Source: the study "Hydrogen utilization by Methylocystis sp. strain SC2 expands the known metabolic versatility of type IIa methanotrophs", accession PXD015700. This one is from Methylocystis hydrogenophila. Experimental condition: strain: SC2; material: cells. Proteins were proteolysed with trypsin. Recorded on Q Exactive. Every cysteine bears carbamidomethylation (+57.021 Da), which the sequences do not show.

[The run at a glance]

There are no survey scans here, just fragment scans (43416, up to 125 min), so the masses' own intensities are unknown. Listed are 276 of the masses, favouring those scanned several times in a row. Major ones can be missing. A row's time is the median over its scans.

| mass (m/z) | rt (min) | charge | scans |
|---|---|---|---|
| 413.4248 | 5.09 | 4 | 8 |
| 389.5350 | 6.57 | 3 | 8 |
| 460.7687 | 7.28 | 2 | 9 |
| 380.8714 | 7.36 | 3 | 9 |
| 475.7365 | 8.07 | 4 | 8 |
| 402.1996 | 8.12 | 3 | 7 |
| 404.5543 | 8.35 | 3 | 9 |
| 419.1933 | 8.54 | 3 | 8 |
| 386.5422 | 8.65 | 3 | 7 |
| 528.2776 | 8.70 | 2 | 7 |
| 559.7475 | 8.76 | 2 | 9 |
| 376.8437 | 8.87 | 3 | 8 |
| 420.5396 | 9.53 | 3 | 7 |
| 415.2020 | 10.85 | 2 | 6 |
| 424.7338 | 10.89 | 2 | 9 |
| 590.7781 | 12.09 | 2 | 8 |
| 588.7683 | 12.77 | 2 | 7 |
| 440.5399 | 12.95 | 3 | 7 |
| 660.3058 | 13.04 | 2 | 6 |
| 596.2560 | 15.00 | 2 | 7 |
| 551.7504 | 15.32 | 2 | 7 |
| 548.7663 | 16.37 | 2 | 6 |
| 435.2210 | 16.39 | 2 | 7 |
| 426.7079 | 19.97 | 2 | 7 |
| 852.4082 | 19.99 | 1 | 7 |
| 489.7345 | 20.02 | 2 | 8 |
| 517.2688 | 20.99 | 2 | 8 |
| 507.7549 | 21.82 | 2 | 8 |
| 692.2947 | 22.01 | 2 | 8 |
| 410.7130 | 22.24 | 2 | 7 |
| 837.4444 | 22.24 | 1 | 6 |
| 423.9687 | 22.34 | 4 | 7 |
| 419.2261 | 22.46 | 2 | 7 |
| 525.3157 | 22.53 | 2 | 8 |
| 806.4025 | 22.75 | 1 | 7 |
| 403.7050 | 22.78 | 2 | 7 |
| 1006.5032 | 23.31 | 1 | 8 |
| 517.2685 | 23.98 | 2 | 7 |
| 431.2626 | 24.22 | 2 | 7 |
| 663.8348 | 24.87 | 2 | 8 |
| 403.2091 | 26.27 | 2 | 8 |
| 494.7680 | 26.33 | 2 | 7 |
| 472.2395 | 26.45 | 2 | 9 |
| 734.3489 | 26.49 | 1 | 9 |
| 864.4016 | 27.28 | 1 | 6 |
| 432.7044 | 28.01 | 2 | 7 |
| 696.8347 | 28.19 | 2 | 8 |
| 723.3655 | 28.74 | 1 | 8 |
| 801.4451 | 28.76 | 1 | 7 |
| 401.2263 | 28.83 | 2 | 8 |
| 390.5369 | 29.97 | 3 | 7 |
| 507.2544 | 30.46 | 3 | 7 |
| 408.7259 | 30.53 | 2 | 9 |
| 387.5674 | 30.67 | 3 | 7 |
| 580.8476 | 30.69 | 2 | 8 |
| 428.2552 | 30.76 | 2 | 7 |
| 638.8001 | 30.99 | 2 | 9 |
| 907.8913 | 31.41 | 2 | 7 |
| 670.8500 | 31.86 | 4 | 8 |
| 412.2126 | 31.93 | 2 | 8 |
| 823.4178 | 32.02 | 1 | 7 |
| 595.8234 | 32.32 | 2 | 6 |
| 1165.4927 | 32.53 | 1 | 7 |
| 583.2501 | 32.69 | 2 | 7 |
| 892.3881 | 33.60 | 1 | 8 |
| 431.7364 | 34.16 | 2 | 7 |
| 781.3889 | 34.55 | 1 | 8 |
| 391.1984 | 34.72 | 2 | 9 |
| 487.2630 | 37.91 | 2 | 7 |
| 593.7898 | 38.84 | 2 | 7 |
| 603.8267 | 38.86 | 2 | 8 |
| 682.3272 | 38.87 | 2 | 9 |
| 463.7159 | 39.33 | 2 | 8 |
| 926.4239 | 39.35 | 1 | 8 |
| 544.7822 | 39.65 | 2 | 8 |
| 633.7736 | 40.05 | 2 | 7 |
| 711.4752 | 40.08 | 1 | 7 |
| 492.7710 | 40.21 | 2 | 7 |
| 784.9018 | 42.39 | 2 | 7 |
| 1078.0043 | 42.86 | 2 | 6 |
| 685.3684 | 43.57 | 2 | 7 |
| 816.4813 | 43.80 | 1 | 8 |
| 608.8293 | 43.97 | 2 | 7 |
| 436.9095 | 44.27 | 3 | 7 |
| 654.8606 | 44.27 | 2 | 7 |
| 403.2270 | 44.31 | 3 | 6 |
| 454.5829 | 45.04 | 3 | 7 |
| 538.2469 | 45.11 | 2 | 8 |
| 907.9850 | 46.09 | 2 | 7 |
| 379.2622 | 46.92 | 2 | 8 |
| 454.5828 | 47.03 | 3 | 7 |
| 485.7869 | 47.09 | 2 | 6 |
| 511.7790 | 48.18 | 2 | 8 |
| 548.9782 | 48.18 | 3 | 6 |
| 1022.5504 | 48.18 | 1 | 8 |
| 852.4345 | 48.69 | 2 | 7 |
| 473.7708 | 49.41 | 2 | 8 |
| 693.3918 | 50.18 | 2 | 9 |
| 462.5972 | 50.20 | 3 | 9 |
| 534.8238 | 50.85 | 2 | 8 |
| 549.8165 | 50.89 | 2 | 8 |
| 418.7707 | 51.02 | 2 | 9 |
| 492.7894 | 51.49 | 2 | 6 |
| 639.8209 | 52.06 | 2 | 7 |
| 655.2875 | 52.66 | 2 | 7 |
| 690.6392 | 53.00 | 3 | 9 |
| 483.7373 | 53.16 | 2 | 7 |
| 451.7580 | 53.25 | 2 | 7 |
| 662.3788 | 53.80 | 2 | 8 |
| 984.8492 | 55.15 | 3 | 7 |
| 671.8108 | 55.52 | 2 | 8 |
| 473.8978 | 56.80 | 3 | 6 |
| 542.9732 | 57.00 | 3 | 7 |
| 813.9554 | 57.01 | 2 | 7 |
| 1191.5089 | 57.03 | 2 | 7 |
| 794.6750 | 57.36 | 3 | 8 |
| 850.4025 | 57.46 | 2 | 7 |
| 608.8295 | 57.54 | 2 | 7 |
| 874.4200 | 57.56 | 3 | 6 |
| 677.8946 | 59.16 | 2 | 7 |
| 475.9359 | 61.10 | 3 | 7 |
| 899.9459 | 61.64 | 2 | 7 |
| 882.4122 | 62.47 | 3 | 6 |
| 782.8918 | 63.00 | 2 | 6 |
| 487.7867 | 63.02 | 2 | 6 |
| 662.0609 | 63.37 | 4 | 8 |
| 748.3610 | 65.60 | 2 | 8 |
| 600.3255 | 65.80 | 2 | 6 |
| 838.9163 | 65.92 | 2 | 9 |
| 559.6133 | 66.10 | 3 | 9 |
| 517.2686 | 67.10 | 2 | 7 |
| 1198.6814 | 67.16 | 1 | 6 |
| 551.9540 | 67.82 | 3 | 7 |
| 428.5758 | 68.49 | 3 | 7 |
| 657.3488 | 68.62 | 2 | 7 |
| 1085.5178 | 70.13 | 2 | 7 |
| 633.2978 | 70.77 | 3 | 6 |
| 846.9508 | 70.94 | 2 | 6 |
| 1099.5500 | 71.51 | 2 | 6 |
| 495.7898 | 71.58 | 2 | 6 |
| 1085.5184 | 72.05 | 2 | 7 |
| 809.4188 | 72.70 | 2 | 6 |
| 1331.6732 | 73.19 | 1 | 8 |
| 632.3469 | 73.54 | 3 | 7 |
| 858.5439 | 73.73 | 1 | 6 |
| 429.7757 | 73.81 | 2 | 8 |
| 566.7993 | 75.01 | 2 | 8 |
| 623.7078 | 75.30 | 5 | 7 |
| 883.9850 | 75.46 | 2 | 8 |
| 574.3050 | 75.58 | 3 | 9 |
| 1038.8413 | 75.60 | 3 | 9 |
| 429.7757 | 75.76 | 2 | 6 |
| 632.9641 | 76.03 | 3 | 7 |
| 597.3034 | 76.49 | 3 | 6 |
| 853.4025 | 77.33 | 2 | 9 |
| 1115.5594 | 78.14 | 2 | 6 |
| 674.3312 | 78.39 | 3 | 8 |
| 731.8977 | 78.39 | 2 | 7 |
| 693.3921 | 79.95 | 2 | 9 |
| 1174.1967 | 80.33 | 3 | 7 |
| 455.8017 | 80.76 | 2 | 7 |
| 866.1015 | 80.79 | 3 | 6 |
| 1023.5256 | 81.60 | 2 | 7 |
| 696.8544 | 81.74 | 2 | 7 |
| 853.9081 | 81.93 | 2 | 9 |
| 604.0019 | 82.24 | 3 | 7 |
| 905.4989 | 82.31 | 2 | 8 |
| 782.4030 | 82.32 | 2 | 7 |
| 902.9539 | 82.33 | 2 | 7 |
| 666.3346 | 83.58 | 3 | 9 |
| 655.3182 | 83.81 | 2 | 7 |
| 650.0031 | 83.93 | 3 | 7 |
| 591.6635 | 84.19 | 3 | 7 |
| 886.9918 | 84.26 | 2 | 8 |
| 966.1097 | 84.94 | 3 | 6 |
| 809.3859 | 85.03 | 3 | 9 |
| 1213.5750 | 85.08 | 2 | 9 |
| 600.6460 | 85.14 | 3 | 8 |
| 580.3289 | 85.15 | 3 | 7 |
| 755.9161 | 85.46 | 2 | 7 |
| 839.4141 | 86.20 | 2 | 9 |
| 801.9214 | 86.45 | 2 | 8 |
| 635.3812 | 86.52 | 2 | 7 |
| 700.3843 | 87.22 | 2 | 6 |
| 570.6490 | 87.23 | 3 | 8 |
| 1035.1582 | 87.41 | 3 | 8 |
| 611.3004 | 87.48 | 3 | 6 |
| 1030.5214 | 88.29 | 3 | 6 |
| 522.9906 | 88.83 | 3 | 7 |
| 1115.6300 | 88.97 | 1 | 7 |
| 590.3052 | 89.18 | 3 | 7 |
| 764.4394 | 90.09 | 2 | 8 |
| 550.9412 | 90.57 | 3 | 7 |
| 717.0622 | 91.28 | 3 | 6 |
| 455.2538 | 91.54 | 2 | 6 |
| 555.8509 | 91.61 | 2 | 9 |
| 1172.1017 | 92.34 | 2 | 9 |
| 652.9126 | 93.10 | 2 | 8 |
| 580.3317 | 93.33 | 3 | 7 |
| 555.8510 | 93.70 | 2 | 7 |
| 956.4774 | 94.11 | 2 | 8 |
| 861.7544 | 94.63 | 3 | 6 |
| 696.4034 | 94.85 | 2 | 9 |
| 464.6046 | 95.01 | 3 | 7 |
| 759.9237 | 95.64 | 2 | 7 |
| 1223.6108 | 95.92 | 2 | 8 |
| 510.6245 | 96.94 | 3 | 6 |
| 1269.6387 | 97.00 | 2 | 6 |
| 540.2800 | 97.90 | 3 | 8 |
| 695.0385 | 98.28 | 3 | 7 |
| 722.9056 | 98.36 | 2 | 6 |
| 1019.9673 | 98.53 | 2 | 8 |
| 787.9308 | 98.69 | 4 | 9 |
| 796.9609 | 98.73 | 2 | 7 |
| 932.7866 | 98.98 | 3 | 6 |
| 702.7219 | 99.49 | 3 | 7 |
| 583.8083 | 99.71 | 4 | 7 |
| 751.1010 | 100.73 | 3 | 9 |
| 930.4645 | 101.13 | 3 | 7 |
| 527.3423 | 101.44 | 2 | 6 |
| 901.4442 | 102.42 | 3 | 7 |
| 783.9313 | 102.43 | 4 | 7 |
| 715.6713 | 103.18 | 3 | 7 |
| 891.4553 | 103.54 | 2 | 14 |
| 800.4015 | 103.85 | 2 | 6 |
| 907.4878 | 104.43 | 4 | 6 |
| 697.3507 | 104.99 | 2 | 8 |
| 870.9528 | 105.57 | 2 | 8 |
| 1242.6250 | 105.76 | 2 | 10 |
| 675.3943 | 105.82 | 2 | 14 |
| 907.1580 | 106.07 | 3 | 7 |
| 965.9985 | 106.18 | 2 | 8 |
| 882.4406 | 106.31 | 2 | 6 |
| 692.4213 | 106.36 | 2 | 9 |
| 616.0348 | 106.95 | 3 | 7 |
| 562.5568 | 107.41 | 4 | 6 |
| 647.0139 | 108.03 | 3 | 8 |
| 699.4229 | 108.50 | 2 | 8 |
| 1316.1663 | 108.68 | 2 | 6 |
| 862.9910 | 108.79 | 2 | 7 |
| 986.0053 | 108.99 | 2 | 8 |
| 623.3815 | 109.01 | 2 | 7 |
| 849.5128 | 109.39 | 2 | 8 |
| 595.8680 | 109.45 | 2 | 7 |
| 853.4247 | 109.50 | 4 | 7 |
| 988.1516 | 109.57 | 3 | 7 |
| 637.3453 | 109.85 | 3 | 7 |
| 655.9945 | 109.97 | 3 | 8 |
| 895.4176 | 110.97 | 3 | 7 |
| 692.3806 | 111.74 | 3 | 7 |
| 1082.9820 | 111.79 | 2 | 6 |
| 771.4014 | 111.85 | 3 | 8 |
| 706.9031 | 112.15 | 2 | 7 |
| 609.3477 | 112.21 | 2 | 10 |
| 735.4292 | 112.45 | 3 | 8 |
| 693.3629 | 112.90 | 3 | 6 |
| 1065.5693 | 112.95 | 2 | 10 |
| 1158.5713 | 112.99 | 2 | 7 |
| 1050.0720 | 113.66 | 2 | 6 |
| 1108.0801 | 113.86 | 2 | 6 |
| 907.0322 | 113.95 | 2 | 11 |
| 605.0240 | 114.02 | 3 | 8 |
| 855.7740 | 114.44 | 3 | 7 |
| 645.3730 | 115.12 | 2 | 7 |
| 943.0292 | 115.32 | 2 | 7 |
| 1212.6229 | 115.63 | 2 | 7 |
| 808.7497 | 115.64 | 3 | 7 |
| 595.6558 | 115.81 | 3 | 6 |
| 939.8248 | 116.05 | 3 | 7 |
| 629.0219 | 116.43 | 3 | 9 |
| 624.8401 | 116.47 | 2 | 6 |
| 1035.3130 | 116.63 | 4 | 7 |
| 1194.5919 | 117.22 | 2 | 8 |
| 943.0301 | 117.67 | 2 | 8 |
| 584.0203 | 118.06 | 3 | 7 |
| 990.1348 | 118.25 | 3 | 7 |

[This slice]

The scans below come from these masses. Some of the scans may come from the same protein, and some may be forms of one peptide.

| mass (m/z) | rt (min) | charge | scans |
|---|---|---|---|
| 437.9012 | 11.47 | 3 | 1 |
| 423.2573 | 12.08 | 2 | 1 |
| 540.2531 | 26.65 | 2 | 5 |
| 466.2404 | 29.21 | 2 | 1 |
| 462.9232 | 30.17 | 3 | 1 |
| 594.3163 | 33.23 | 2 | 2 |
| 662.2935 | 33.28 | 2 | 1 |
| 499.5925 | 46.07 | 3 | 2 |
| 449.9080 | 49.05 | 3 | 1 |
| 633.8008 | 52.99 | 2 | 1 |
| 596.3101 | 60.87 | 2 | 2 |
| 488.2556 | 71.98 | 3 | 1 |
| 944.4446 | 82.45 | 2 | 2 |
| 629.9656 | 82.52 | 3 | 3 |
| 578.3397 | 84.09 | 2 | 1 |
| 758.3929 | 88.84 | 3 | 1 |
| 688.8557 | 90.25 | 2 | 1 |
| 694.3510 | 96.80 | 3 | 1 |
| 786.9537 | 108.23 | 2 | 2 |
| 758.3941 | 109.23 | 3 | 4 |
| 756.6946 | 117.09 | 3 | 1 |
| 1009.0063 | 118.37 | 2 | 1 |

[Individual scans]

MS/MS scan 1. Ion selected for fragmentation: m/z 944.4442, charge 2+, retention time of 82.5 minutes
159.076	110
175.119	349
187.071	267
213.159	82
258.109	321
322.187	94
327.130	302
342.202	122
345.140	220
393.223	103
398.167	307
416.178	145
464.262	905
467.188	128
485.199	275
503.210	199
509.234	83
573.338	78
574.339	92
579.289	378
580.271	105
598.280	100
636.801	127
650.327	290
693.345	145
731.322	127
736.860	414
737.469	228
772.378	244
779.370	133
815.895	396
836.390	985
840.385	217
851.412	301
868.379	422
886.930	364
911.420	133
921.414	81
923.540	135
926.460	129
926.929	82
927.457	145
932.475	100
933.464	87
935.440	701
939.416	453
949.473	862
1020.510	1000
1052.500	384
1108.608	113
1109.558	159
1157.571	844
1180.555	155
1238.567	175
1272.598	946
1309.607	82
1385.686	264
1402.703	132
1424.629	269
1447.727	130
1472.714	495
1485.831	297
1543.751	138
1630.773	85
Proposed peptide: DAASASIDHALGEADAAFR (near certain)
Peaks accounted for: 159.076 [a2] | 175.119 [y1] | 187.071 [b2] | 258.109 [b3] | 322.187 [y2] | 327.130 [b4-H2O] | 345.140 [b4] | 393.223 [y3] | 398.167 [b5-H2O] | 416.178 [b5] | 464.262 [y4] | 485.199 [b6-H2O] | 503.210 [b6] | 579.289 [y5] | 598.280 [b7-H2O] | 636.801 [y12++] | 650.327 [y6] | 693.345 [y13++] | 731.322 [b8] | 736.860 [y14++] | 772.378 [y15++] | 779.370 [y7] | 815.895 [y16++] | 836.390 [y8] | 840.385 [a9] | 851.412 [y17++] | 868.379 [b9] | 886.930 [y18++] | 911.420 [a10] | 921.414 [b10-H2O] | 935.440 [precursor-H2O++] | 939.416 [b10] | 949.473 [y9] | 1020.510 [y10] | 1052.500 [b11] | 1157.571 [y11] | 1238.567 [b13] | 1272.598 [y12] | 1309.607 [b14] | 1385.686 [y13] | 1424.629 [b15] | 1472.714 [y14] | 1543.751 [y15] | 1630.773 [y16]

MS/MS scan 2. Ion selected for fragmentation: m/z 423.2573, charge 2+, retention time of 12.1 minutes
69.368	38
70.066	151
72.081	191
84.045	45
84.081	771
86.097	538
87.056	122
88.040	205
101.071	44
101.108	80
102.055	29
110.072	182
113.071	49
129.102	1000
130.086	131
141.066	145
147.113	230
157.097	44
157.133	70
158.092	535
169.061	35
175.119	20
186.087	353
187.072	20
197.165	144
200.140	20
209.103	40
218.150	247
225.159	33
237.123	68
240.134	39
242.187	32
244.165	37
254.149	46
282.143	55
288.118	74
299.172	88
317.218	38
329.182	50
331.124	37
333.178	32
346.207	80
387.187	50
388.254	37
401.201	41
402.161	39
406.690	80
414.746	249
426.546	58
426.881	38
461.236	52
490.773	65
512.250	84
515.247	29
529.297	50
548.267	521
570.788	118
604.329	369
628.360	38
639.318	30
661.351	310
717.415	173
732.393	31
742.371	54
Proposed peptide: KISEAVAK (near certain)
Peaks accounted for: 72.081 [Imm-V] | 84.045 [Imm-E-H2O] | 84.081 [Imm-K-NH3] | 86.097 [Imm-L/I] | 101.108 [a1] | 102.055 [Imm-E] | 129.102 [y1-H2O] | 130.086 [y1-NH3] | 147.113 [y1] | 200.140 [y2-H2O] | 218.150 [y2] | 225.159 [b2-NH3] | 242.187 [b2] | 288.118 [internal SEA] | 317.218 [y3] | 387.187 [internal SEAV] | 388.254 [y4] | 401.201 [internal ISEA] | 414.746 [precursor-NH3++] | 529.297 [b5] | 604.329 [y6] | 628.360 [b6] | 717.415 [y7]
Probably co-isolated: NAISDQAK, charge 2, m/z 423.72; its peaks: 186.087 [b2] | 299.172 [b3] | 346.207 [y3] | 461.236 [y4] | 548.267 [y5] | 661.351 [y6] | 732.393 [y7]

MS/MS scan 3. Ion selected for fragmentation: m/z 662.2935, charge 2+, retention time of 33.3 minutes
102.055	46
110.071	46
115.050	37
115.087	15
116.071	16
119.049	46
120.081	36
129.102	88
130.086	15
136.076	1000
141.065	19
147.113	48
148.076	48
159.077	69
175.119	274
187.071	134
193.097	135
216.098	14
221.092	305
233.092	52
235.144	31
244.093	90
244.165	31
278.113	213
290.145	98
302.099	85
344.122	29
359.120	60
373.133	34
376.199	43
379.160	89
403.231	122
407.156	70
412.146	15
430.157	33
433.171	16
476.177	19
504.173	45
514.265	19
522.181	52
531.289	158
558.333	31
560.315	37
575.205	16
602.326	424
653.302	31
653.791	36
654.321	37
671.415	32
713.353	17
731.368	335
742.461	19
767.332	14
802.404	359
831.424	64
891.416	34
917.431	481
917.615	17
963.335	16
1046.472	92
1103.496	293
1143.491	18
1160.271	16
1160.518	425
Proposed peptide: YGGEDAEAQLDR (near certain)
Peaks accounted for: 102.055 [Imm-E] | 115.050 [internal GG] | 136.076 [Imm-Y] | 159.077 [internal GE-CO] | 175.119 [y1] | 187.071 [internal GE] | 193.097 [a2] | 221.092 [b2] | 244.093 [internal GGE] | 278.113 [b3] | 290.145 [y2] | 302.099 [internal GED] | 359.120 [internal GGED] | 373.133 [internal GEDA] | 379.160 [a4] | 403.231 [y3] | 407.156 [b4] | 504.173 [b5-H2O] | 514.265 [y4-NH3] | 522.181 [b5] | 531.289 [y4] | 575.205 [b6-H2O] | 602.326 [y5] | 713.353 [y6-H2O] | 731.368 [y6] | 802.404 [y7] | 917.431 [y8] | 1046.472 [y9] | 1103.496 [y10] | 1143.491 [y11-NH3] | 1160.518 [y11]

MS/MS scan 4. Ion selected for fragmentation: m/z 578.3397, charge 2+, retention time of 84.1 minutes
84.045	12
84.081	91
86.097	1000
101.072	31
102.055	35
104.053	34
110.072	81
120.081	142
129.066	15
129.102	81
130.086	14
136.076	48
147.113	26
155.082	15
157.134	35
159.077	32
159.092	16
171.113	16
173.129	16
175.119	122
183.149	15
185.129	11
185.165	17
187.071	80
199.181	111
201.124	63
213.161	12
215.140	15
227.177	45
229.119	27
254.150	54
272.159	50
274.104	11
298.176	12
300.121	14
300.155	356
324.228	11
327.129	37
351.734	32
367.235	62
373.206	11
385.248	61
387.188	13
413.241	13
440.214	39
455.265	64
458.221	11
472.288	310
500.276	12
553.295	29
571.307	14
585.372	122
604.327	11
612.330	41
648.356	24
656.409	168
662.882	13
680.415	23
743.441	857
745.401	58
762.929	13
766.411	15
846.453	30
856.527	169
Proposed peptide: ADLISAIPSLR (near certain)
Peaks accounted for: 86.097 [Imm-L/I] | 157.134 [internal AI-CO] | 159.077 [a2] | 173.129 [internal IS-CO] | 175.119 [y1] | 185.129 [internal AI] | 187.071 [b2] | 199.181 [internal LI-CO] | 201.124 [internal IS] | 227.177 [internal LI] | 229.119 [internal DL] | 272.159 [a3] | 298.176 [internal IPS] | 300.155 [b3] | 385.248 [a4] | 413.241 [b4] | 455.265 [y4-NH3] | 472.288 [y4] | 500.276 [b5] | 553.295 [b6-H2O] | 571.307 [b6] | 585.372 [y5] | 656.409 [y6] | 743.441 [y7] | 856.527 [y8]

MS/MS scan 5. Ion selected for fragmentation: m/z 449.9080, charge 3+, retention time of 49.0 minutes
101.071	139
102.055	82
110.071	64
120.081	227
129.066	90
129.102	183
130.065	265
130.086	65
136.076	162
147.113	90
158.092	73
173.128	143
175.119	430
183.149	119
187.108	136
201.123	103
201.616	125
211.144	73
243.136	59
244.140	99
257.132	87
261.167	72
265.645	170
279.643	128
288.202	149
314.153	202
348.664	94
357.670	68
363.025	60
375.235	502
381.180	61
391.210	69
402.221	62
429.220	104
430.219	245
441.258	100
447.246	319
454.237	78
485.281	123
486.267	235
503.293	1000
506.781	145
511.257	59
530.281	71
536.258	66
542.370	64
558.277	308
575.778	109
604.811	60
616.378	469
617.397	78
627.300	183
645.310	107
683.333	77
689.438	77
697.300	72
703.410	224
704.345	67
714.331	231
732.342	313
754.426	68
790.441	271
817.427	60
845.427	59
Proposed peptide: RSWQSSLQSIR (near certain)
Peaks accounted for: 101.071 [Imm-Q] | 158.092 [y1-NH3] | 173.128 [internal SL-CO] | 175.119 [y1] | 201.123 [internal SL] | 244.140 [b2] | 279.643 [b4++] | 288.202 [y2] | 314.153 [b5-H2O++] | 357.670 [b6-H2O++] | 375.235 [y3] | 402.221 [a3] | 430.219 [b3] | 485.281 [y4-H2O] | 486.267 [y4-NH3] | 503.293 [y4] | 530.281 [a4] | 558.277 [b4] | 616.378 [y5] | 627.300 [b5-H2O] | 645.310 [b5] | 703.410 [y6] | 704.345 [a6] | 714.331 [b6-H2O] | 732.342 [b6] | 790.441 [y7] | 817.427 [a7] | 845.427 [b7]

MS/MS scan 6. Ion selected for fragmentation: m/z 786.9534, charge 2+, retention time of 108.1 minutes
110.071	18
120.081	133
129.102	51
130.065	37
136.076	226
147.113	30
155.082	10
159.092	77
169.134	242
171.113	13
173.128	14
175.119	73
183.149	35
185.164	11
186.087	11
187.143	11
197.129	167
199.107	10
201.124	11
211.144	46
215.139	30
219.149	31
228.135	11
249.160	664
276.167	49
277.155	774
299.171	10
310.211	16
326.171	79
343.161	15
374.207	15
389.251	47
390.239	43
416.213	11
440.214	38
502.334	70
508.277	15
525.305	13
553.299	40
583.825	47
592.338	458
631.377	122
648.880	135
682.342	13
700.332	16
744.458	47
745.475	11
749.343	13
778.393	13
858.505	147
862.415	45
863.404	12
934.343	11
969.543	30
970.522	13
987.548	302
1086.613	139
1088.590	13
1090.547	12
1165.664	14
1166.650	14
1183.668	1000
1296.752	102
Proposed peptide: LYLPVENIELLTR (near certain)
Peaks accounted for: 136.076 [Imm-Y] | 169.134 [internal PV-CO] | 175.119 [y1] | 183.149 [internal LP-CO] | 187.143 [internal LT-CO] | 197.129 [internal PV] | 211.144 [internal LP] | 215.139 [internal LT] | 228.135 [internal NI] | 249.160 [a2] | 276.167 [y2] | 277.155 [b2] | 310.211 [internal LPV] | 326.171 [internal PVE] | 343.161 [internal VEN] | 374.207 [internal YLP] | 389.251 [y3] | 390.239 [b3] | 440.214 [internal PVEN] | 502.334 [y4] | 553.299 [internal PVENI] | 583.825 [y10-NH3++] | 592.338 [y10++] | 631.377 [y5] | 648.880 [y11++] | 682.342 [internal PVENIE] | 744.458 [y6] | 858.505 [y7] | 969.543 [y8-H2O] | 970.522 [y8-NH3] | 987.548 [y8] | 1086.613 [y9] | 1165.664 [y10-H2O] | 1166.650 [b10-H2O] | 1183.668 [y10] | 1296.752 [y11]

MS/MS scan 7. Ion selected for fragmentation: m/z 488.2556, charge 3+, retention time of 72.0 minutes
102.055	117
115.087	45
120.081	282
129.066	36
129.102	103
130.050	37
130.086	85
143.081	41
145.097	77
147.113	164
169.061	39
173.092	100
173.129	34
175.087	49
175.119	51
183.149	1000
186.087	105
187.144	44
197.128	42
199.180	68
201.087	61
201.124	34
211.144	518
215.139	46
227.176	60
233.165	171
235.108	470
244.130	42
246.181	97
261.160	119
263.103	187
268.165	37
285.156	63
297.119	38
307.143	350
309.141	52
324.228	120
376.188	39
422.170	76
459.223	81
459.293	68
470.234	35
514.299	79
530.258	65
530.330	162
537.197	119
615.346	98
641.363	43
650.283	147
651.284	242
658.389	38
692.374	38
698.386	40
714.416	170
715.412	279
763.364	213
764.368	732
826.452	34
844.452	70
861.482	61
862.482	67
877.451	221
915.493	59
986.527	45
Proposed peptide: DFLTAAEGQANVVK (near certain)
Peaks accounted for: 102.055 [Imm-E] | 120.081 [Imm-F] | 129.102 [y1-H2O] | 130.086 [y1-NH3] | 147.113 [y1] | 173.129 [y3++] | 235.108 [a2] | 244.130 [internal TAA] | 246.181 [y2] | 263.103 [b2] | 285.156 [internal ANV] | 376.188 [b3] | 459.223 [b4-H2O] | 459.293 [y4] | 530.258 [b5-H2O] | 530.330 [y5] | 641.363 [y6-NH3] | 658.389 [y6] | 698.386 [y7-NH3] | 715.412 [y7] | 844.452 [y8] | 915.493 [y9] | 986.527 [y10]

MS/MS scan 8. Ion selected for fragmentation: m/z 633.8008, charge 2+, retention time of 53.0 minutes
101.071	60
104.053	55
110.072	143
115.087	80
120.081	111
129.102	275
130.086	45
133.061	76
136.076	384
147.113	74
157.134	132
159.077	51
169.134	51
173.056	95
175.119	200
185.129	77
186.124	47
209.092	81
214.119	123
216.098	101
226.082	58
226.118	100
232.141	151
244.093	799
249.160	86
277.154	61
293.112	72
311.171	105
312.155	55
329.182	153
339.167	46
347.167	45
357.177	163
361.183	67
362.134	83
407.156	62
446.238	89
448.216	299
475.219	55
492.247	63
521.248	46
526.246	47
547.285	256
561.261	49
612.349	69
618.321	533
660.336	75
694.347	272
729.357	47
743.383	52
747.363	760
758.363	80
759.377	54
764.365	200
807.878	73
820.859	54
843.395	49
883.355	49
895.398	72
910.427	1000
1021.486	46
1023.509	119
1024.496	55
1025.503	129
Proposed peptide: GDALYEAVSEGR (near certain)
Peaks accounted for: 136.076 [Imm-Y] | 157.134 [internal AL-CO] | 173.056 [b2] | 175.119 [y1] | 185.129 [internal AL] | 216.098 [a3] | 226.082 [b3-H2O] | 232.141 [y2] | 244.093 [b3] | 249.160 [internal LY-CO] | 277.154 [internal LY] | 293.112 [internal YE] | 329.182 [a4] | 339.167 [b4-H2O] | 357.177 [b4] | 361.183 [y3] | 448.216 [y4] | 547.285 [y5] | 618.321 [y6] | 729.357 [y7-H2O] | 747.363 [y7] | 910.427 [y8] | 1023.509 [y9]

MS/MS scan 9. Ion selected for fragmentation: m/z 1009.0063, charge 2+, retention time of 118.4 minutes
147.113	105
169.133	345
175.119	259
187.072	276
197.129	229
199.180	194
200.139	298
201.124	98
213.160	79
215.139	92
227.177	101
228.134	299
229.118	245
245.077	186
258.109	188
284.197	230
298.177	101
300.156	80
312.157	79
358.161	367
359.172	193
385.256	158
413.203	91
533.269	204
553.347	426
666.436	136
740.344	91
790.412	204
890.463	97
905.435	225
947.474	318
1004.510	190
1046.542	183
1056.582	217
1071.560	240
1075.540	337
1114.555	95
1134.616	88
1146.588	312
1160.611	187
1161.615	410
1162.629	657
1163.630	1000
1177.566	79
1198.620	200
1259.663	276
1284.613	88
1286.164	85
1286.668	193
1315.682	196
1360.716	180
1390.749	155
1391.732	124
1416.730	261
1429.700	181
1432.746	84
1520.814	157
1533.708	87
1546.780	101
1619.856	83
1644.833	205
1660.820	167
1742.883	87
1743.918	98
Proposed peptide: LDEIDATLAAVDGSIEAWK (near certain)
Peaks accounted for: 147.113 [y1] | 201.124 [a2] | 229.118 [b2] | 300.156 [internal IDA] | 358.161 [b3] | 533.269 [y4] | 740.344 [b7-H2O] | 790.412 [y7] | 905.435 [y8] | 1004.510 [y9] | 1075.540 [y10] | 1146.588 [y11] | 1259.663 [y12] | 1284.613 [b13] | 1360.716 [y13] | 1546.780 [y15]

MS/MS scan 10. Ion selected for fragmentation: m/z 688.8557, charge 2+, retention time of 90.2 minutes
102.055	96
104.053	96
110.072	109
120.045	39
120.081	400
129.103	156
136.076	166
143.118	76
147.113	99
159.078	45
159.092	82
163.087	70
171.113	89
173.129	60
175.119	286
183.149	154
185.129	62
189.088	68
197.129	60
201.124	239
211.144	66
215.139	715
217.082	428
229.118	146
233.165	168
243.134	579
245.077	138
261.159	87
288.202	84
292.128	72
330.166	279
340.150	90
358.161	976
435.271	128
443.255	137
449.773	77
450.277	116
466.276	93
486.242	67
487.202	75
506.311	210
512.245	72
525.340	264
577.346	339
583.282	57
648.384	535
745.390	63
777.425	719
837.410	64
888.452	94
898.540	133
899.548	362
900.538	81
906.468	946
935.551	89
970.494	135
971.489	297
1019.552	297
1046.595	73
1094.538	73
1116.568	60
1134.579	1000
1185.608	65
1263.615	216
Proposed peptide: IEDLEEAAAFLR (near certain)
Peaks accounted for: 102.055 [Imm-E] | 120.081 [Imm-F] | 175.119 [y1] | 201.124 [internal DL-CO] | 215.139 [a2] | 217.082 [internal ED-CO] | 229.118 [internal DL] | 233.165 [internal FL-CO] | 243.134 [b2] | 245.077 [internal ED] | 261.159 [internal FL] | 288.202 [y2] | 330.166 [a3] | 340.150 [b3-H2O] | 358.161 [b3] | 435.271 [y3] | 487.202 [internal EDLE] | 506.311 [y4] | 577.346 [y5] | 648.384 [y6] | 777.425 [y7] | 888.452 [y8-H2O] | 906.468 [y8] | 1019.552 [y9] | 1116.568 [y10-H2O] | 1134.579 [y10] | 1263.615 [y11]

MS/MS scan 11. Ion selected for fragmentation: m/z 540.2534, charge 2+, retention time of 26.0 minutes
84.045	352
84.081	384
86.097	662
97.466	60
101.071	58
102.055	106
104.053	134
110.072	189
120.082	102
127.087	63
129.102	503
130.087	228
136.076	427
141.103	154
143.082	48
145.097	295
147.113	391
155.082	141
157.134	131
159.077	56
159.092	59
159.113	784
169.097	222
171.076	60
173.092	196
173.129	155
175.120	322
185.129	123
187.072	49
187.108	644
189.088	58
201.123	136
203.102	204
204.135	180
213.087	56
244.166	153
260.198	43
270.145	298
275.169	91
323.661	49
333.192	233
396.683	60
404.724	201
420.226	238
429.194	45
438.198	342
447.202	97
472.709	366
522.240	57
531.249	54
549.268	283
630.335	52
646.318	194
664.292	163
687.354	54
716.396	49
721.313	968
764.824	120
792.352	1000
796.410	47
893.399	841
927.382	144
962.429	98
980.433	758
Proposed peptide: VSTAGDESWK (near certain)
Peaks accounted for: 84.045 [Imm-E-H2O] | 84.081 [Imm-K-NH3] | 102.055 [Imm-E] | 129.102 [y1-H2O] | 130.087 [y1-NH3] | 145.097 [internal TA-CO] | 147.113 [y1] | 155.082 [internal TA-H2O] | 159.092 [Imm-W] | 159.113 [a2] | 169.097 [b2-H2O] | 171.076 [internal ST-H2O] | 173.092 [internal TA] | 187.108 [b2] | 189.088 [internal ST] | 270.145 [b3-H2O] | 333.192 [y2] | 396.683 [y7++] | 420.226 [y3] | 438.198 [y8-H2O++] | 447.202 [y8++] | 549.268 [y4] | 664.292 [y5] | 721.313 [y6] | 792.352 [y7] | 893.399 [y8] | 962.429 [y9-H2O] | 980.433 [y9]

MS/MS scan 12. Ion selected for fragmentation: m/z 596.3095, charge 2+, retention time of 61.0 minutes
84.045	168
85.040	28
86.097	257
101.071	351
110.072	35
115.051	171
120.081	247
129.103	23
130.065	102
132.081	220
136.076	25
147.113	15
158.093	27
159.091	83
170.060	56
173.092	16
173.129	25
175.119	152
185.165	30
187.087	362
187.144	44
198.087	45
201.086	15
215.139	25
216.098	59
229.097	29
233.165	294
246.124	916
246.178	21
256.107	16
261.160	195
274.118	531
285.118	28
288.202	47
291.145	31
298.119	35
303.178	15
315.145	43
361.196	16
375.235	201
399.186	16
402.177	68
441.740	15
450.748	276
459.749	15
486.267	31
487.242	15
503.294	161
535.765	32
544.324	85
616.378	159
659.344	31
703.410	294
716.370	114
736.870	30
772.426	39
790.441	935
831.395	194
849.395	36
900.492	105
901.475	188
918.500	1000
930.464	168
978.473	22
Relative to scan 5, this peptide measures about 156.10 Da lighter. Recurring here: that scan's y1, y2, y3, y4, y5, y6 and y7. Shifted by that mass: that scan's b3 to 274.118 (b2 here), b4 to 402.177 (b3 here).
Proposed peptide: SWQSSLQSIR (near certain)
Peaks accounted for: 84.045 [Imm-Q-NH3] | 86.097 [Imm-L/I] | 101.071 [Imm-Q] | 158.093 [y1-NH3] | 159.091 [Imm-W] | 175.119 [y1] | 198.087 [internal QS-H2O] | 216.098 [internal QS] | 246.124 [a2] | 256.107 [b2-H2O] | 274.118 [b2] | 288.202 [y2] | 315.145 [internal WQ] | 375.235 [y3] | 402.177 [b3] | 450.748 [y8-H2O++] | 459.749 [y8++] | 486.267 [y4-NH3] | 503.294 [y4] | 616.378 [y5] | 703.410 [y6] | 772.426 [y7-H2O] | 790.441 [y7] | 900.492 [y8-H2O] | 901.475 [y8-NH3] | 918.500 [y8]

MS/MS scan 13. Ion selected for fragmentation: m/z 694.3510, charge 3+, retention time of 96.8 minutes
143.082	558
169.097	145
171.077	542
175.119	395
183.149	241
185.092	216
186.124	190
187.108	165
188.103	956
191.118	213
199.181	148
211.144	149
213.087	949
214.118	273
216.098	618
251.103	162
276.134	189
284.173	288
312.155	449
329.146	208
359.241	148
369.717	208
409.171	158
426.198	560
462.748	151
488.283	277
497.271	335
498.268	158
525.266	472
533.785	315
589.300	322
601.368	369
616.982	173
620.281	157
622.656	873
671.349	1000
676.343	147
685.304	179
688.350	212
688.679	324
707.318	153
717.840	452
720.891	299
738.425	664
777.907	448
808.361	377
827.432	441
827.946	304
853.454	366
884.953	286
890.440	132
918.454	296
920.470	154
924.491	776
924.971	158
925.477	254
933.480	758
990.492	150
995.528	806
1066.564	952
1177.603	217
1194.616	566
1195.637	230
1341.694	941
Proposed peptide: NTPDVNVFQAAADHVE[Methyl]ALR (toss-up)
Peaks accounted for: 143.082 [internal AA] | 175.119 [y1] | 185.092 [internal PD-CO] | 186.124 [internal VN-CO] | 188.103 [a2] | 213.087 [internal PD] | 214.118 [internal VN] | 216.098 [b2] | 276.134 [internal FQ] | 312.155 [internal PDV] | 329.146 [internal DVN] | 359.241 [y3] | 369.717 [y6++] | 426.198 [internal PDVN] | 462.748 [y8++] | 498.268 [y9++] | 525.266 [internal PDVNV] | 533.785 [y10++] | 589.300 [y11-NH3++] | 601.368 [y5] | 622.656 [y17+++] | 671.349 [y12++] | 688.350 [precursor-H2O+++] | 688.679 [precursor-NH3+++] | 720.891 [y13++] | 738.425 [y6] | 777.907 [y14++] | 827.432 [y15++] | 853.454 [y7] | 884.953 [y16++] | 924.491 [y8] | 924.971 [y17-NH3++] | 925.477 [y17-NH3++ isotope] | 933.480 [y17++] | 995.528 [y9] | 1066.564 [y10] | 1177.603 [y11-NH3] | 1194.616 [y11] | 1341.694 [y12]

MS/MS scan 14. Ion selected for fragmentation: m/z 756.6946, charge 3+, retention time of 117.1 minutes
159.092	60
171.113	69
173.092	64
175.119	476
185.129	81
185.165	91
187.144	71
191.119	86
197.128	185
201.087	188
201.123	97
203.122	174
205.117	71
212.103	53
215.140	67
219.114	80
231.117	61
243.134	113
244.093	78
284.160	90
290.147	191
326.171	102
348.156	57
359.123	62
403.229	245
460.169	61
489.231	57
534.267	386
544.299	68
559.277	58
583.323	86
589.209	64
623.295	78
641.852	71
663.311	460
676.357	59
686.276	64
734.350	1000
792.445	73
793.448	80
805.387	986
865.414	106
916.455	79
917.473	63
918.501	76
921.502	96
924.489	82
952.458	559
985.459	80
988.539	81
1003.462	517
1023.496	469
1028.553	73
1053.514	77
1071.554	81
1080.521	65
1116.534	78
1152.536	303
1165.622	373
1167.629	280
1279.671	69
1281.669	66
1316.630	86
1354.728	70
Proposed peptide: LSTLETDQDIEAFAAEMIDR (near certain)
Peaks accounted for: 173.092 [internal EA-CO] | 175.119 [y1] | 187.144 [internal TL-CO] | 191.119 [internal AF-CO] | 197.128 [internal TL-H2O] | 201.087 [internal EA] | 201.123 [b2] | 215.140 [internal TL] | 219.114 [internal AF] | 243.134 [internal LE] | 244.093 [internal DQ] | 284.160 [b3-H2O] | 290.147 [y2] | 348.156 [internal EAF] | 403.229 [y3] | 460.169 [internal TDQD] | 534.267 [y4] | 544.299 [b5] | 663.311 [y5] | 734.350 [y6] | 805.387 [y7] | 952.458 [y8] | 985.459 [b9-H2O] | 1003.462 [b9] | 1023.496 [y9] | 1116.534 [b10] | 1152.536 [y10] | 1316.630 [b12]

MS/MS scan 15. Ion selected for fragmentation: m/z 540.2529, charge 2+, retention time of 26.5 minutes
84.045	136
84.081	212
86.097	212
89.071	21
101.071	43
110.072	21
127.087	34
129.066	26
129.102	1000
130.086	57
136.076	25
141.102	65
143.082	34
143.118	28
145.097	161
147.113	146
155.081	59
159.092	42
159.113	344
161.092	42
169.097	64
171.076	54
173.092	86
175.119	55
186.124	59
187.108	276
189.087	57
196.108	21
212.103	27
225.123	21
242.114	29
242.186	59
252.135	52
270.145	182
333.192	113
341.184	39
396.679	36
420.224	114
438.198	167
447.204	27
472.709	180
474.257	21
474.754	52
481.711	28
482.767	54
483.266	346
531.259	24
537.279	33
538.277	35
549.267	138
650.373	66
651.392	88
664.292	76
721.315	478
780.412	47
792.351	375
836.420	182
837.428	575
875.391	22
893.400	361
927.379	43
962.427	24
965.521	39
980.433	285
The same precursor as scan 11 and at about the same time. The peaks in common include scan 11's y4, y5, y6, y7, y7++, y8, y8++ and y9.
Proposed peptide: VSTAGDESWK (near certain)
Peaks accounted for: 84.045 [Imm-E-H2O] | 84.081 [Imm-K-NH3] | 101.071 [internal AG-CO] | 129.066 [internal AG] | 129.102 [y1-H2O] | 130.086 [y1-NH3] | 145.097 [internal TA-CO] | 147.113 [y1] | 155.081 [internal TA-H2O] | 159.092 [Imm-W] | 159.113 [a2] | 161.092 [internal ST-CO] | 169.097 [b2-H2O] | 171.076 [internal ST-H2O] | 173.092 [internal TA] | 187.108 [b2] | 189.087 [internal ST] | 270.145 [b3-H2O] | 333.192 [y2] | 341.184 [b4-H2O] | 396.679 [y7++] | 420.224 [y3] | 438.198 [y8-H2O++] | 447.204 [y8++] | 481.711 [y9-H2O++] | 531.259 [y4-H2O] | 549.267 [y4] | 664.292 [y5] | 721.315 [y6] | 792.351 [y7] | 875.391 [y8-H2O] | 893.400 [y8] | 962.427 [y9-H2O] | 980.433 [y9]

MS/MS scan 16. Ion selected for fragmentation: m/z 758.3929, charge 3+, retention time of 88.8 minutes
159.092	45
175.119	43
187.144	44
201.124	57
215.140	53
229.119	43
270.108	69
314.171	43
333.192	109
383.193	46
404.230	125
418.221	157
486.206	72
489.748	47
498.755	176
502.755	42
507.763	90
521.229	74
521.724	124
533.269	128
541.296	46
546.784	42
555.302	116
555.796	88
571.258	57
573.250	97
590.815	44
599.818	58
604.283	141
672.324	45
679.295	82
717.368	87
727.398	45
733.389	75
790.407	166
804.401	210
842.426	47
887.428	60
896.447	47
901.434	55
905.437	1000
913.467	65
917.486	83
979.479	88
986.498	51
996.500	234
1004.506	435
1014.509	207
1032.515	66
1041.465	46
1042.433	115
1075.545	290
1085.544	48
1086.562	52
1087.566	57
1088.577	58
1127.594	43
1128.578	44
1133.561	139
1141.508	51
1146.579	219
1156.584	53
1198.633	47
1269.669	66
Compared with scan 9, this peptide measures about 256.16 Da heavier. Shared peaks include that scan's y4, y7, y8, y9, y10 and y11.
Proposed peptide: QKLDEIDATLAAVDGSIEAWK (near certain)
Peaks accounted for: 159.092 [Imm-W] | 187.144 [internal TL-CO] | 201.124 [internal SI] | 215.140 [internal TL] | 229.119 [internal LD] | 314.171 [internal IEA] | 333.192 [y2] | 404.230 [y3] | 498.755 [b9-H2O++] | 502.755 [y9++] | 507.763 [b9++] | 533.269 [y4] | 590.815 [b11-H2O++] | 599.818 [b11++] | 727.398 [b6] | 733.389 [y6] | 790.407 [y7] | 842.426 [b7] | 887.428 [y8-H2O] | 905.437 [y8] | 913.467 [b8] | 986.498 [y9-H2O] | 996.500 [b9-H2O] | 1004.506 [y9] | 1014.509 [b9] | 1075.545 [y10] | 1127.594 [b10] | 1128.578 [y11-H2O] | 1146.579 [y11] | 1198.633 [b11] | 1269.669 [b12]

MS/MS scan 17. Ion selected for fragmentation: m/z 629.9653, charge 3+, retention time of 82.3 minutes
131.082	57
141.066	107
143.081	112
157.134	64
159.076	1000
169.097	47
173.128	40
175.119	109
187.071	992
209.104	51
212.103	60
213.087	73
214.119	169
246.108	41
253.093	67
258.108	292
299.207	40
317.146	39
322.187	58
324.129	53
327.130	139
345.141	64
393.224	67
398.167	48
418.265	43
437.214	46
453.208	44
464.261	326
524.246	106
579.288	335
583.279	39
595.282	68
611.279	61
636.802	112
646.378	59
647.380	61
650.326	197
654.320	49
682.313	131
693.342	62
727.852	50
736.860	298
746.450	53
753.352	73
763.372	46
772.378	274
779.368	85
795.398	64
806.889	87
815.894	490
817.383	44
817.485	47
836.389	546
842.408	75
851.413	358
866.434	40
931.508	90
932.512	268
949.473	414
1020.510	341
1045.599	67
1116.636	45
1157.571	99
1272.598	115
Same neutral mass as scan 1, at another charge and at about the same time. The peaks in common include scan 1's y11, y12, y12++, y13++, y14++, y15++, y16++ and y17++.
Proposed peptide: DAASASIDHALGEADAAFR (near certain)
Peaks accounted for: 143.081 [internal AA] | 159.076 [a2] | 175.119 [y1] | 187.071 [b2] | 209.104 [internal HA] | 246.108 [internal SAS] | 253.093 [internal DH] | 258.108 [b3] | 317.146 [a4] | 322.187 [y2] | 324.129 [internal DHA] | 327.130 [b4-H2O] | 345.141 [b4] | 393.224 [y3] | 398.167 [b5-H2O] | 437.214 [internal IDHA] | 453.208 [internal SIDH] | 464.261 [y4] | 579.288 [y5] | 636.802 [y12++] | 650.326 [y6] | 693.342 [y13++] | 727.852 [y14-H2O++] | 736.860 [y14++] | 763.372 [y15-H2O++] | 772.378 [y15++] | 779.368 [y7] | 806.889 [y16-H2O++] | 815.894 [y16++] | 836.389 [y8] | 842.408 [y17-H2O++] | 851.413 [y17++] | 949.473 [y9] | 1020.510 [y10] | 1157.571 [y11] | 1272.598 [y12]

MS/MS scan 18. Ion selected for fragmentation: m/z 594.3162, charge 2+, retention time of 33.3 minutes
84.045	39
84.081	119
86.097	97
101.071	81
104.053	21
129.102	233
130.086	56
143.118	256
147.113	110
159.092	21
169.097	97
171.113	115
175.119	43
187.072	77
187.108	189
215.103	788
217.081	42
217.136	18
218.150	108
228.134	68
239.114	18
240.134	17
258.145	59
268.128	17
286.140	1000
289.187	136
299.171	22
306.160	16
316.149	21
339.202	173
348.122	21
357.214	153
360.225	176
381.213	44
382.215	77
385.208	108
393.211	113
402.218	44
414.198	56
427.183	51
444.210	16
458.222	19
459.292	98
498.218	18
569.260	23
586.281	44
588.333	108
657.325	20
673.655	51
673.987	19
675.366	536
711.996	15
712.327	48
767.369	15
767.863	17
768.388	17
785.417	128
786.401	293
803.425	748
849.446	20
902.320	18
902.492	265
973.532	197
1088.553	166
Proposed peptide: VDAVQSEVAAAK (near certain)
Peaks accounted for: 84.045 [Imm-E-H2O] | 84.081 [Imm-K-NH3] | 101.071 [Imm-Q] | 129.102 [y1-H2O] | 130.086 [y1-NH3] | 143.118 [internal AV-CO] | 147.113 [y1] | 171.113 [internal AV] | 187.072 [internal DA] | 187.108 [a2] | 215.103 [b2] | 217.081 [internal SE] | 218.150 [y2] | 228.134 [internal VQ] | 258.145 [a3] | 268.128 [b3-H2O] | 286.140 [b3] | 289.187 [y3] | 299.171 [internal AVQ] | 316.149 [internal SEV] | 357.214 [a4] | 360.225 [y4] | 385.208 [b4] | 393.211 [y8-H2O++] | 402.218 [y8++] | 414.198 [internal DAVQ] | 444.210 [internal VQSE] | 459.292 [y5] | 588.333 [y6] | 675.366 [y7] | 785.417 [y8-H2O] | 786.401 [y8-NH3] | 803.425 [y8] | 902.492 [y9] | 973.532 [y10] | 1088.553 [y11]

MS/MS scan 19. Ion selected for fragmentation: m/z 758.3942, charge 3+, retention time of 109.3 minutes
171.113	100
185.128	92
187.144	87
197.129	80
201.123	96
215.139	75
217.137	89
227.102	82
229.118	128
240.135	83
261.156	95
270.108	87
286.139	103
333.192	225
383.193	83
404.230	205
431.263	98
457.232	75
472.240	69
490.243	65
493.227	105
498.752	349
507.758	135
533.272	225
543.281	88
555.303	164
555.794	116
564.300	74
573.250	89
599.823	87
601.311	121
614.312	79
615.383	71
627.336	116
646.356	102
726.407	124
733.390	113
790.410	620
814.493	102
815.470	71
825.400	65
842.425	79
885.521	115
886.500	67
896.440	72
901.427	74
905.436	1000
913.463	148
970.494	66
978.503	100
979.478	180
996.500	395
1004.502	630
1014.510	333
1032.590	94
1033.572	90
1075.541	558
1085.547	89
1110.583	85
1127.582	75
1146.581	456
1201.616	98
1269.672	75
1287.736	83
Same precursor as scan 16, but 20 min later. Recurring here: that scan's y3, y4, y6, y7, y8, y9, y10 and y11.
Proposed peptide: QKLDEIDATLAAVDGSIEAWK (near certain)
Peaks accounted for: 171.113 [internal AV] | 185.128 [internal LA] | 187.144 [internal TL-CO] | 197.129 [internal TL-H2O] | 201.123 [internal SI] | 215.139 [internal TL] | 229.118 [internal LD] | 240.135 [b2-NH3] | 286.139 [internal AVD] | 333.192 [y2] | 404.230 [y3] | 457.232 [b8++] | 498.752 [b9-H2O++] | 507.758 [b9++] | 533.272 [y4] | 564.300 [b10++] | 599.823 [b11++] | 614.312 [b5] | 646.356 [y5] | 733.390 [y6] | 790.410 [y7] | 825.400 [b7-NH3] | 842.425 [b7] | 896.440 [b8-NH3] | 905.436 [y8] | 913.463 [b8] | 996.500 [b9-H2O] | 1004.502 [y9] | 1014.510 [b9] | 1075.541 [y10] | 1146.581 [y11] | 1269.672 [b12]

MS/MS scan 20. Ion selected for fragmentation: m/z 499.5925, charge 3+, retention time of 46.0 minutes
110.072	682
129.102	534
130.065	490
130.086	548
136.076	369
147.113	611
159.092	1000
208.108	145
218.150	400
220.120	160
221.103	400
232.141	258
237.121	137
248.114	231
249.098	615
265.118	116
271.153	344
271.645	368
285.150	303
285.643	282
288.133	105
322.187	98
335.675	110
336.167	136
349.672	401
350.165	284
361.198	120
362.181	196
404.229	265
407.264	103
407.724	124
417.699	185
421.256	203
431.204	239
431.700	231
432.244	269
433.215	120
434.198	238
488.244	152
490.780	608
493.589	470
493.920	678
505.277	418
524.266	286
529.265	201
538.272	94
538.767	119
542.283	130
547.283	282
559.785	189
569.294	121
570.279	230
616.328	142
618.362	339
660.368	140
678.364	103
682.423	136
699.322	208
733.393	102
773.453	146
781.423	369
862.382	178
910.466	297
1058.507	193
Proposed peptide: QHLAHEYLTWAK (near certain)
Peaks accounted for: 110.072 [Imm-H] | 129.102 [y1-H2O] | 130.086 [y1-NH3] | 136.076 [Imm-Y] | 147.113 [y1] | 159.092 [Imm-W] | 218.150 [y2] | 248.114 [b2-H2O] | 249.098 [b2-NH3] | 285.150 [b5-H2O++] | 285.643 [b5-NH3++] | 288.133 [internal TW] | 322.187 [internal HLA] | 349.672 [b6-H2O++] | 350.165 [b6-NH3++] | 361.198 [b3-H2O] | 362.181 [b3-NH3] | 404.229 [y3] | 431.204 [b7-H2O++] | 431.700 [b7-NH3++] | 433.215 [b4-NH3] | 493.589 [precursor-H2O+++] | 493.920 [precursor-NH3+++] | 505.277 [y4] | 524.266 [y8++] | 538.272 [b9-H2O++] | 538.767 [b9-NH3++] | 559.785 [y9++] | 569.294 [b5-H2O] | 570.279 [b5-NH3] | 616.328 [y10++] | 618.362 [y5] | 699.322 [b6-NH3] | 781.423 [y6] | 862.382 [b7-NH3] | 910.466 [y7]

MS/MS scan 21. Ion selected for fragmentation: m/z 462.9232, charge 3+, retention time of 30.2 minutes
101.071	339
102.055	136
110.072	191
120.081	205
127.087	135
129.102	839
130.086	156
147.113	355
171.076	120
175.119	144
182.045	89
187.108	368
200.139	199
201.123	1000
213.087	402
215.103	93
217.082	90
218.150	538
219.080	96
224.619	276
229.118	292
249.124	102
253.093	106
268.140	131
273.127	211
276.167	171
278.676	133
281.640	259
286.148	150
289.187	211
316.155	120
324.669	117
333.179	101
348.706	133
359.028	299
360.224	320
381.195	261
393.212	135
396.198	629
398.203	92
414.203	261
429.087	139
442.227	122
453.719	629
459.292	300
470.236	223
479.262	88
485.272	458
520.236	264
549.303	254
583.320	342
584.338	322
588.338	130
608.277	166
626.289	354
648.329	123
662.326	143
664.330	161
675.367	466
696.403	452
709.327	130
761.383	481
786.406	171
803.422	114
Relative to scan 18, this peptide measures about 199.13 Da heavier. Recurring here: scan 18's y1, y2, y3, y4, y5, y6, y7 and y8. Moved by the same mass: that scan's b3 to 485.272 (b5 here), b4 to 584.338 (b6 here).
Proposed peptide: AKVDAVQSEVAAAK (near certain)
Peaks accounted for: 101.071 [Imm-Q] | 102.055 [Imm-E] | 129.102 [y1-H2O] | 130.086 [y1-NH3] | 147.113 [y1] | 200.139 [b2] | 201.123 [y2-NH3] | 218.150 [y2] | 289.187 [y3] | 360.224 [y4] | 393.212 [y8-H2O++] | 459.292 [y5] | 485.272 [b5] | 584.338 [b6] | 588.338 [y6] | 675.367 [y7] | 786.406 [y8-NH3] | 803.422 [y8]

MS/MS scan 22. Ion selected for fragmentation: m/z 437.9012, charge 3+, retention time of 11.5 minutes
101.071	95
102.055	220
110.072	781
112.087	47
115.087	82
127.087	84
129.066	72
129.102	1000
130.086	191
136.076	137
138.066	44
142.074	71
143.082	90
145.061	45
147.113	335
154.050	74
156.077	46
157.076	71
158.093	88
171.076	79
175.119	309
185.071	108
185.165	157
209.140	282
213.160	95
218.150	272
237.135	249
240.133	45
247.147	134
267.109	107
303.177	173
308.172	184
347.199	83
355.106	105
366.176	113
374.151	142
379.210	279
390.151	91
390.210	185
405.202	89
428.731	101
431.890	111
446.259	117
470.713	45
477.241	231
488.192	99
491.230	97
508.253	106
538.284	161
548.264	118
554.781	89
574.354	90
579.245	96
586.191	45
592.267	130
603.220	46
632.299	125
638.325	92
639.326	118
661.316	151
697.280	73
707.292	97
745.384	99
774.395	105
Proposed peptide: HVAAETEKVEAK (near certain)
Peaks accounted for: 102.055 [Imm-E] | 110.072 [Imm-H] | 129.102 [y1-H2O] | 130.086 [y1-NH3] | 147.113 [y1] | 209.140 [a2] | 218.150 [y2] | 237.135 [b2] | 308.172 [b3] | 379.210 [b4] | 446.259 [y4] | 508.253 [b5] | 538.284 [y10++] | 574.354 [y5]

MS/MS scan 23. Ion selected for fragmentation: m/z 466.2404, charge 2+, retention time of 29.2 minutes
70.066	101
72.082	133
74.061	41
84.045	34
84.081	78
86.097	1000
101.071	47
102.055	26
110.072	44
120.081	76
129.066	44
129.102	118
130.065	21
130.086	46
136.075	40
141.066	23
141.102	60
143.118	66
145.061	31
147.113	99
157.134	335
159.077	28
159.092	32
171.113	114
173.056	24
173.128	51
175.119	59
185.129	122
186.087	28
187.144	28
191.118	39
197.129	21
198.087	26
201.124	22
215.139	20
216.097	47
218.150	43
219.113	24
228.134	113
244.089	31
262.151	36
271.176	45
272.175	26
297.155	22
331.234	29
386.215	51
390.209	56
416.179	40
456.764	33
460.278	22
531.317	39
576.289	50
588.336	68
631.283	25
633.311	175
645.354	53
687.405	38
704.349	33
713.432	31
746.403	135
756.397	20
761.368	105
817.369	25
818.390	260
Proposed peptide: LGGAGWQSR (near certain)
Peaks accounted for: 84.045 [Imm-Q-NH3] | 86.097 [Imm-L/I] | 101.071 [Imm-Q] | 129.066 [internal GA] | 143.118 [a2] | 159.092 [Imm-W] | 171.113 [b2] | 175.119 [y1] | 186.087 [internal GGA] | 198.087 [internal QS-H2O] | 216.097 [internal QS] | 228.134 [b3] | 262.151 [y2] | 390.209 [y3] | 576.289 [y4] | 633.311 [y5] | 704.349 [y6] | 761.368 [y7] | 818.390 [y8]
Probably co-isolated: ALTNAEIAK, charge 2, m/z 465.77; its peaks: 147.113 [y1] | 185.129 [b2] | 218.150 [y2] | 331.234 [y3] | 460.278 [y4] | 531.317 [y5] | 645.354 [y6] | 746.403 [y7]

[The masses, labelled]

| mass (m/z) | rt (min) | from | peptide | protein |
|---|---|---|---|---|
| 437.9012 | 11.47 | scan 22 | HVAAETEKVEAK | Uncharacterized protein (A0A3G8M8U9) |
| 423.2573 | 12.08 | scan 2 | KISEAVAK | Uncharacterized protein (A0A3G8M8U9) |
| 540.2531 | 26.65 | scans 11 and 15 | VSTAGDESWK | Uncharacterized protein (A0A3G8M8U9) |
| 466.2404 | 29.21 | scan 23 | LGGAGWQSR | mfd |
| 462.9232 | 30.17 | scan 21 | AKVDAVQSEVAAAK | Uncharacterized protein (A0A3G8M8U9) |
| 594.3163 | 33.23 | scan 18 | VDAVQSEVAAAK | Uncharacterized protein (A0A3G8M8U9) |
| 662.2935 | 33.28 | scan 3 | YGGEDAEAQLDR | mfd |
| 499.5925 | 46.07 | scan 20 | QHLAHEYLTWAK | Uncharacterized protein (A0A3G8M8U9) |
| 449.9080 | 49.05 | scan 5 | RSWQSSLQSIR | Uncharacterized protein (A0A3G8M8U9) |
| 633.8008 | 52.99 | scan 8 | GDALYEAVSEGR | mfd |
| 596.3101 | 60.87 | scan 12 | SWQSSLQSIR | Uncharacterized protein (A0A3G8M8U9) |
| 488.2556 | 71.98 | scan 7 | DFLTAAEGQANVVK | Uncharacterized protein (A0A3G8M8U9) |
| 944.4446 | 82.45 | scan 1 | DAASASIDHALGEADAAFR | Uncharacterized protein (A0A3G8M8U9) |
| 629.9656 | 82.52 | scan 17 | DAASASIDHALGEADAAFR | Uncharacterized protein (A0A3G8M8U9) |
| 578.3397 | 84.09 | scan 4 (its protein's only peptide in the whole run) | ADLISAIPSLR | RNA polymerase sigma factor (A0ABX6EJF5) (rests on one peptide) |
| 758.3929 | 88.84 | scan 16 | QKLDEIDATLAAVDGSIEAWK | Uncharacterized protein (A0A3G8M8U9) |
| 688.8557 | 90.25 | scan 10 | IEDLEEAAAFLR | mfd |
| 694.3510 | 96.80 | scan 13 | NTPDVNVFQAAADHVE[Methyl]ALR (uncertain) | mfd, if the peptide is right |
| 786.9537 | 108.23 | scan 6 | LYLPVENIELLTR | mfd |
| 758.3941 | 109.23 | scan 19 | QKLDEIDATLAAVDGSIEAWK | Uncharacterized protein (A0A3G8M8U9) |
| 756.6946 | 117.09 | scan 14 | LSTLETDQDIEAFAAEMIDR | mfd |
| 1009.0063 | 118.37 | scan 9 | LDEIDATLAAVDGSIEAWK | Uncharacterized protein (A0A3G8M8U9) |

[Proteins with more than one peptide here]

- Scans 1, 2, 5, 7, 9, 11, 12, 15, 16, 17, 18, 19, 20, 21 and 22: 12 peptides of Uncharacterized protein (EHO51_17780, A0A3G8M8U9, Methylocystis rosea). These scans cover residues 4-36, 56-69, 92-105, 117-158, 162-171 and 190-197 of its 199 residues.
- Scans 3, 6, 8, 10, 14 and 23: 6 peptides of Transcription-repair-coupling factor (mfd, A0A3G8M5L6, Methylocystis rosea). These scans cover residues 265-276, 549-582, 848-859 and 1057-1076 of its 1179 residues. Scan 13 may belong here too.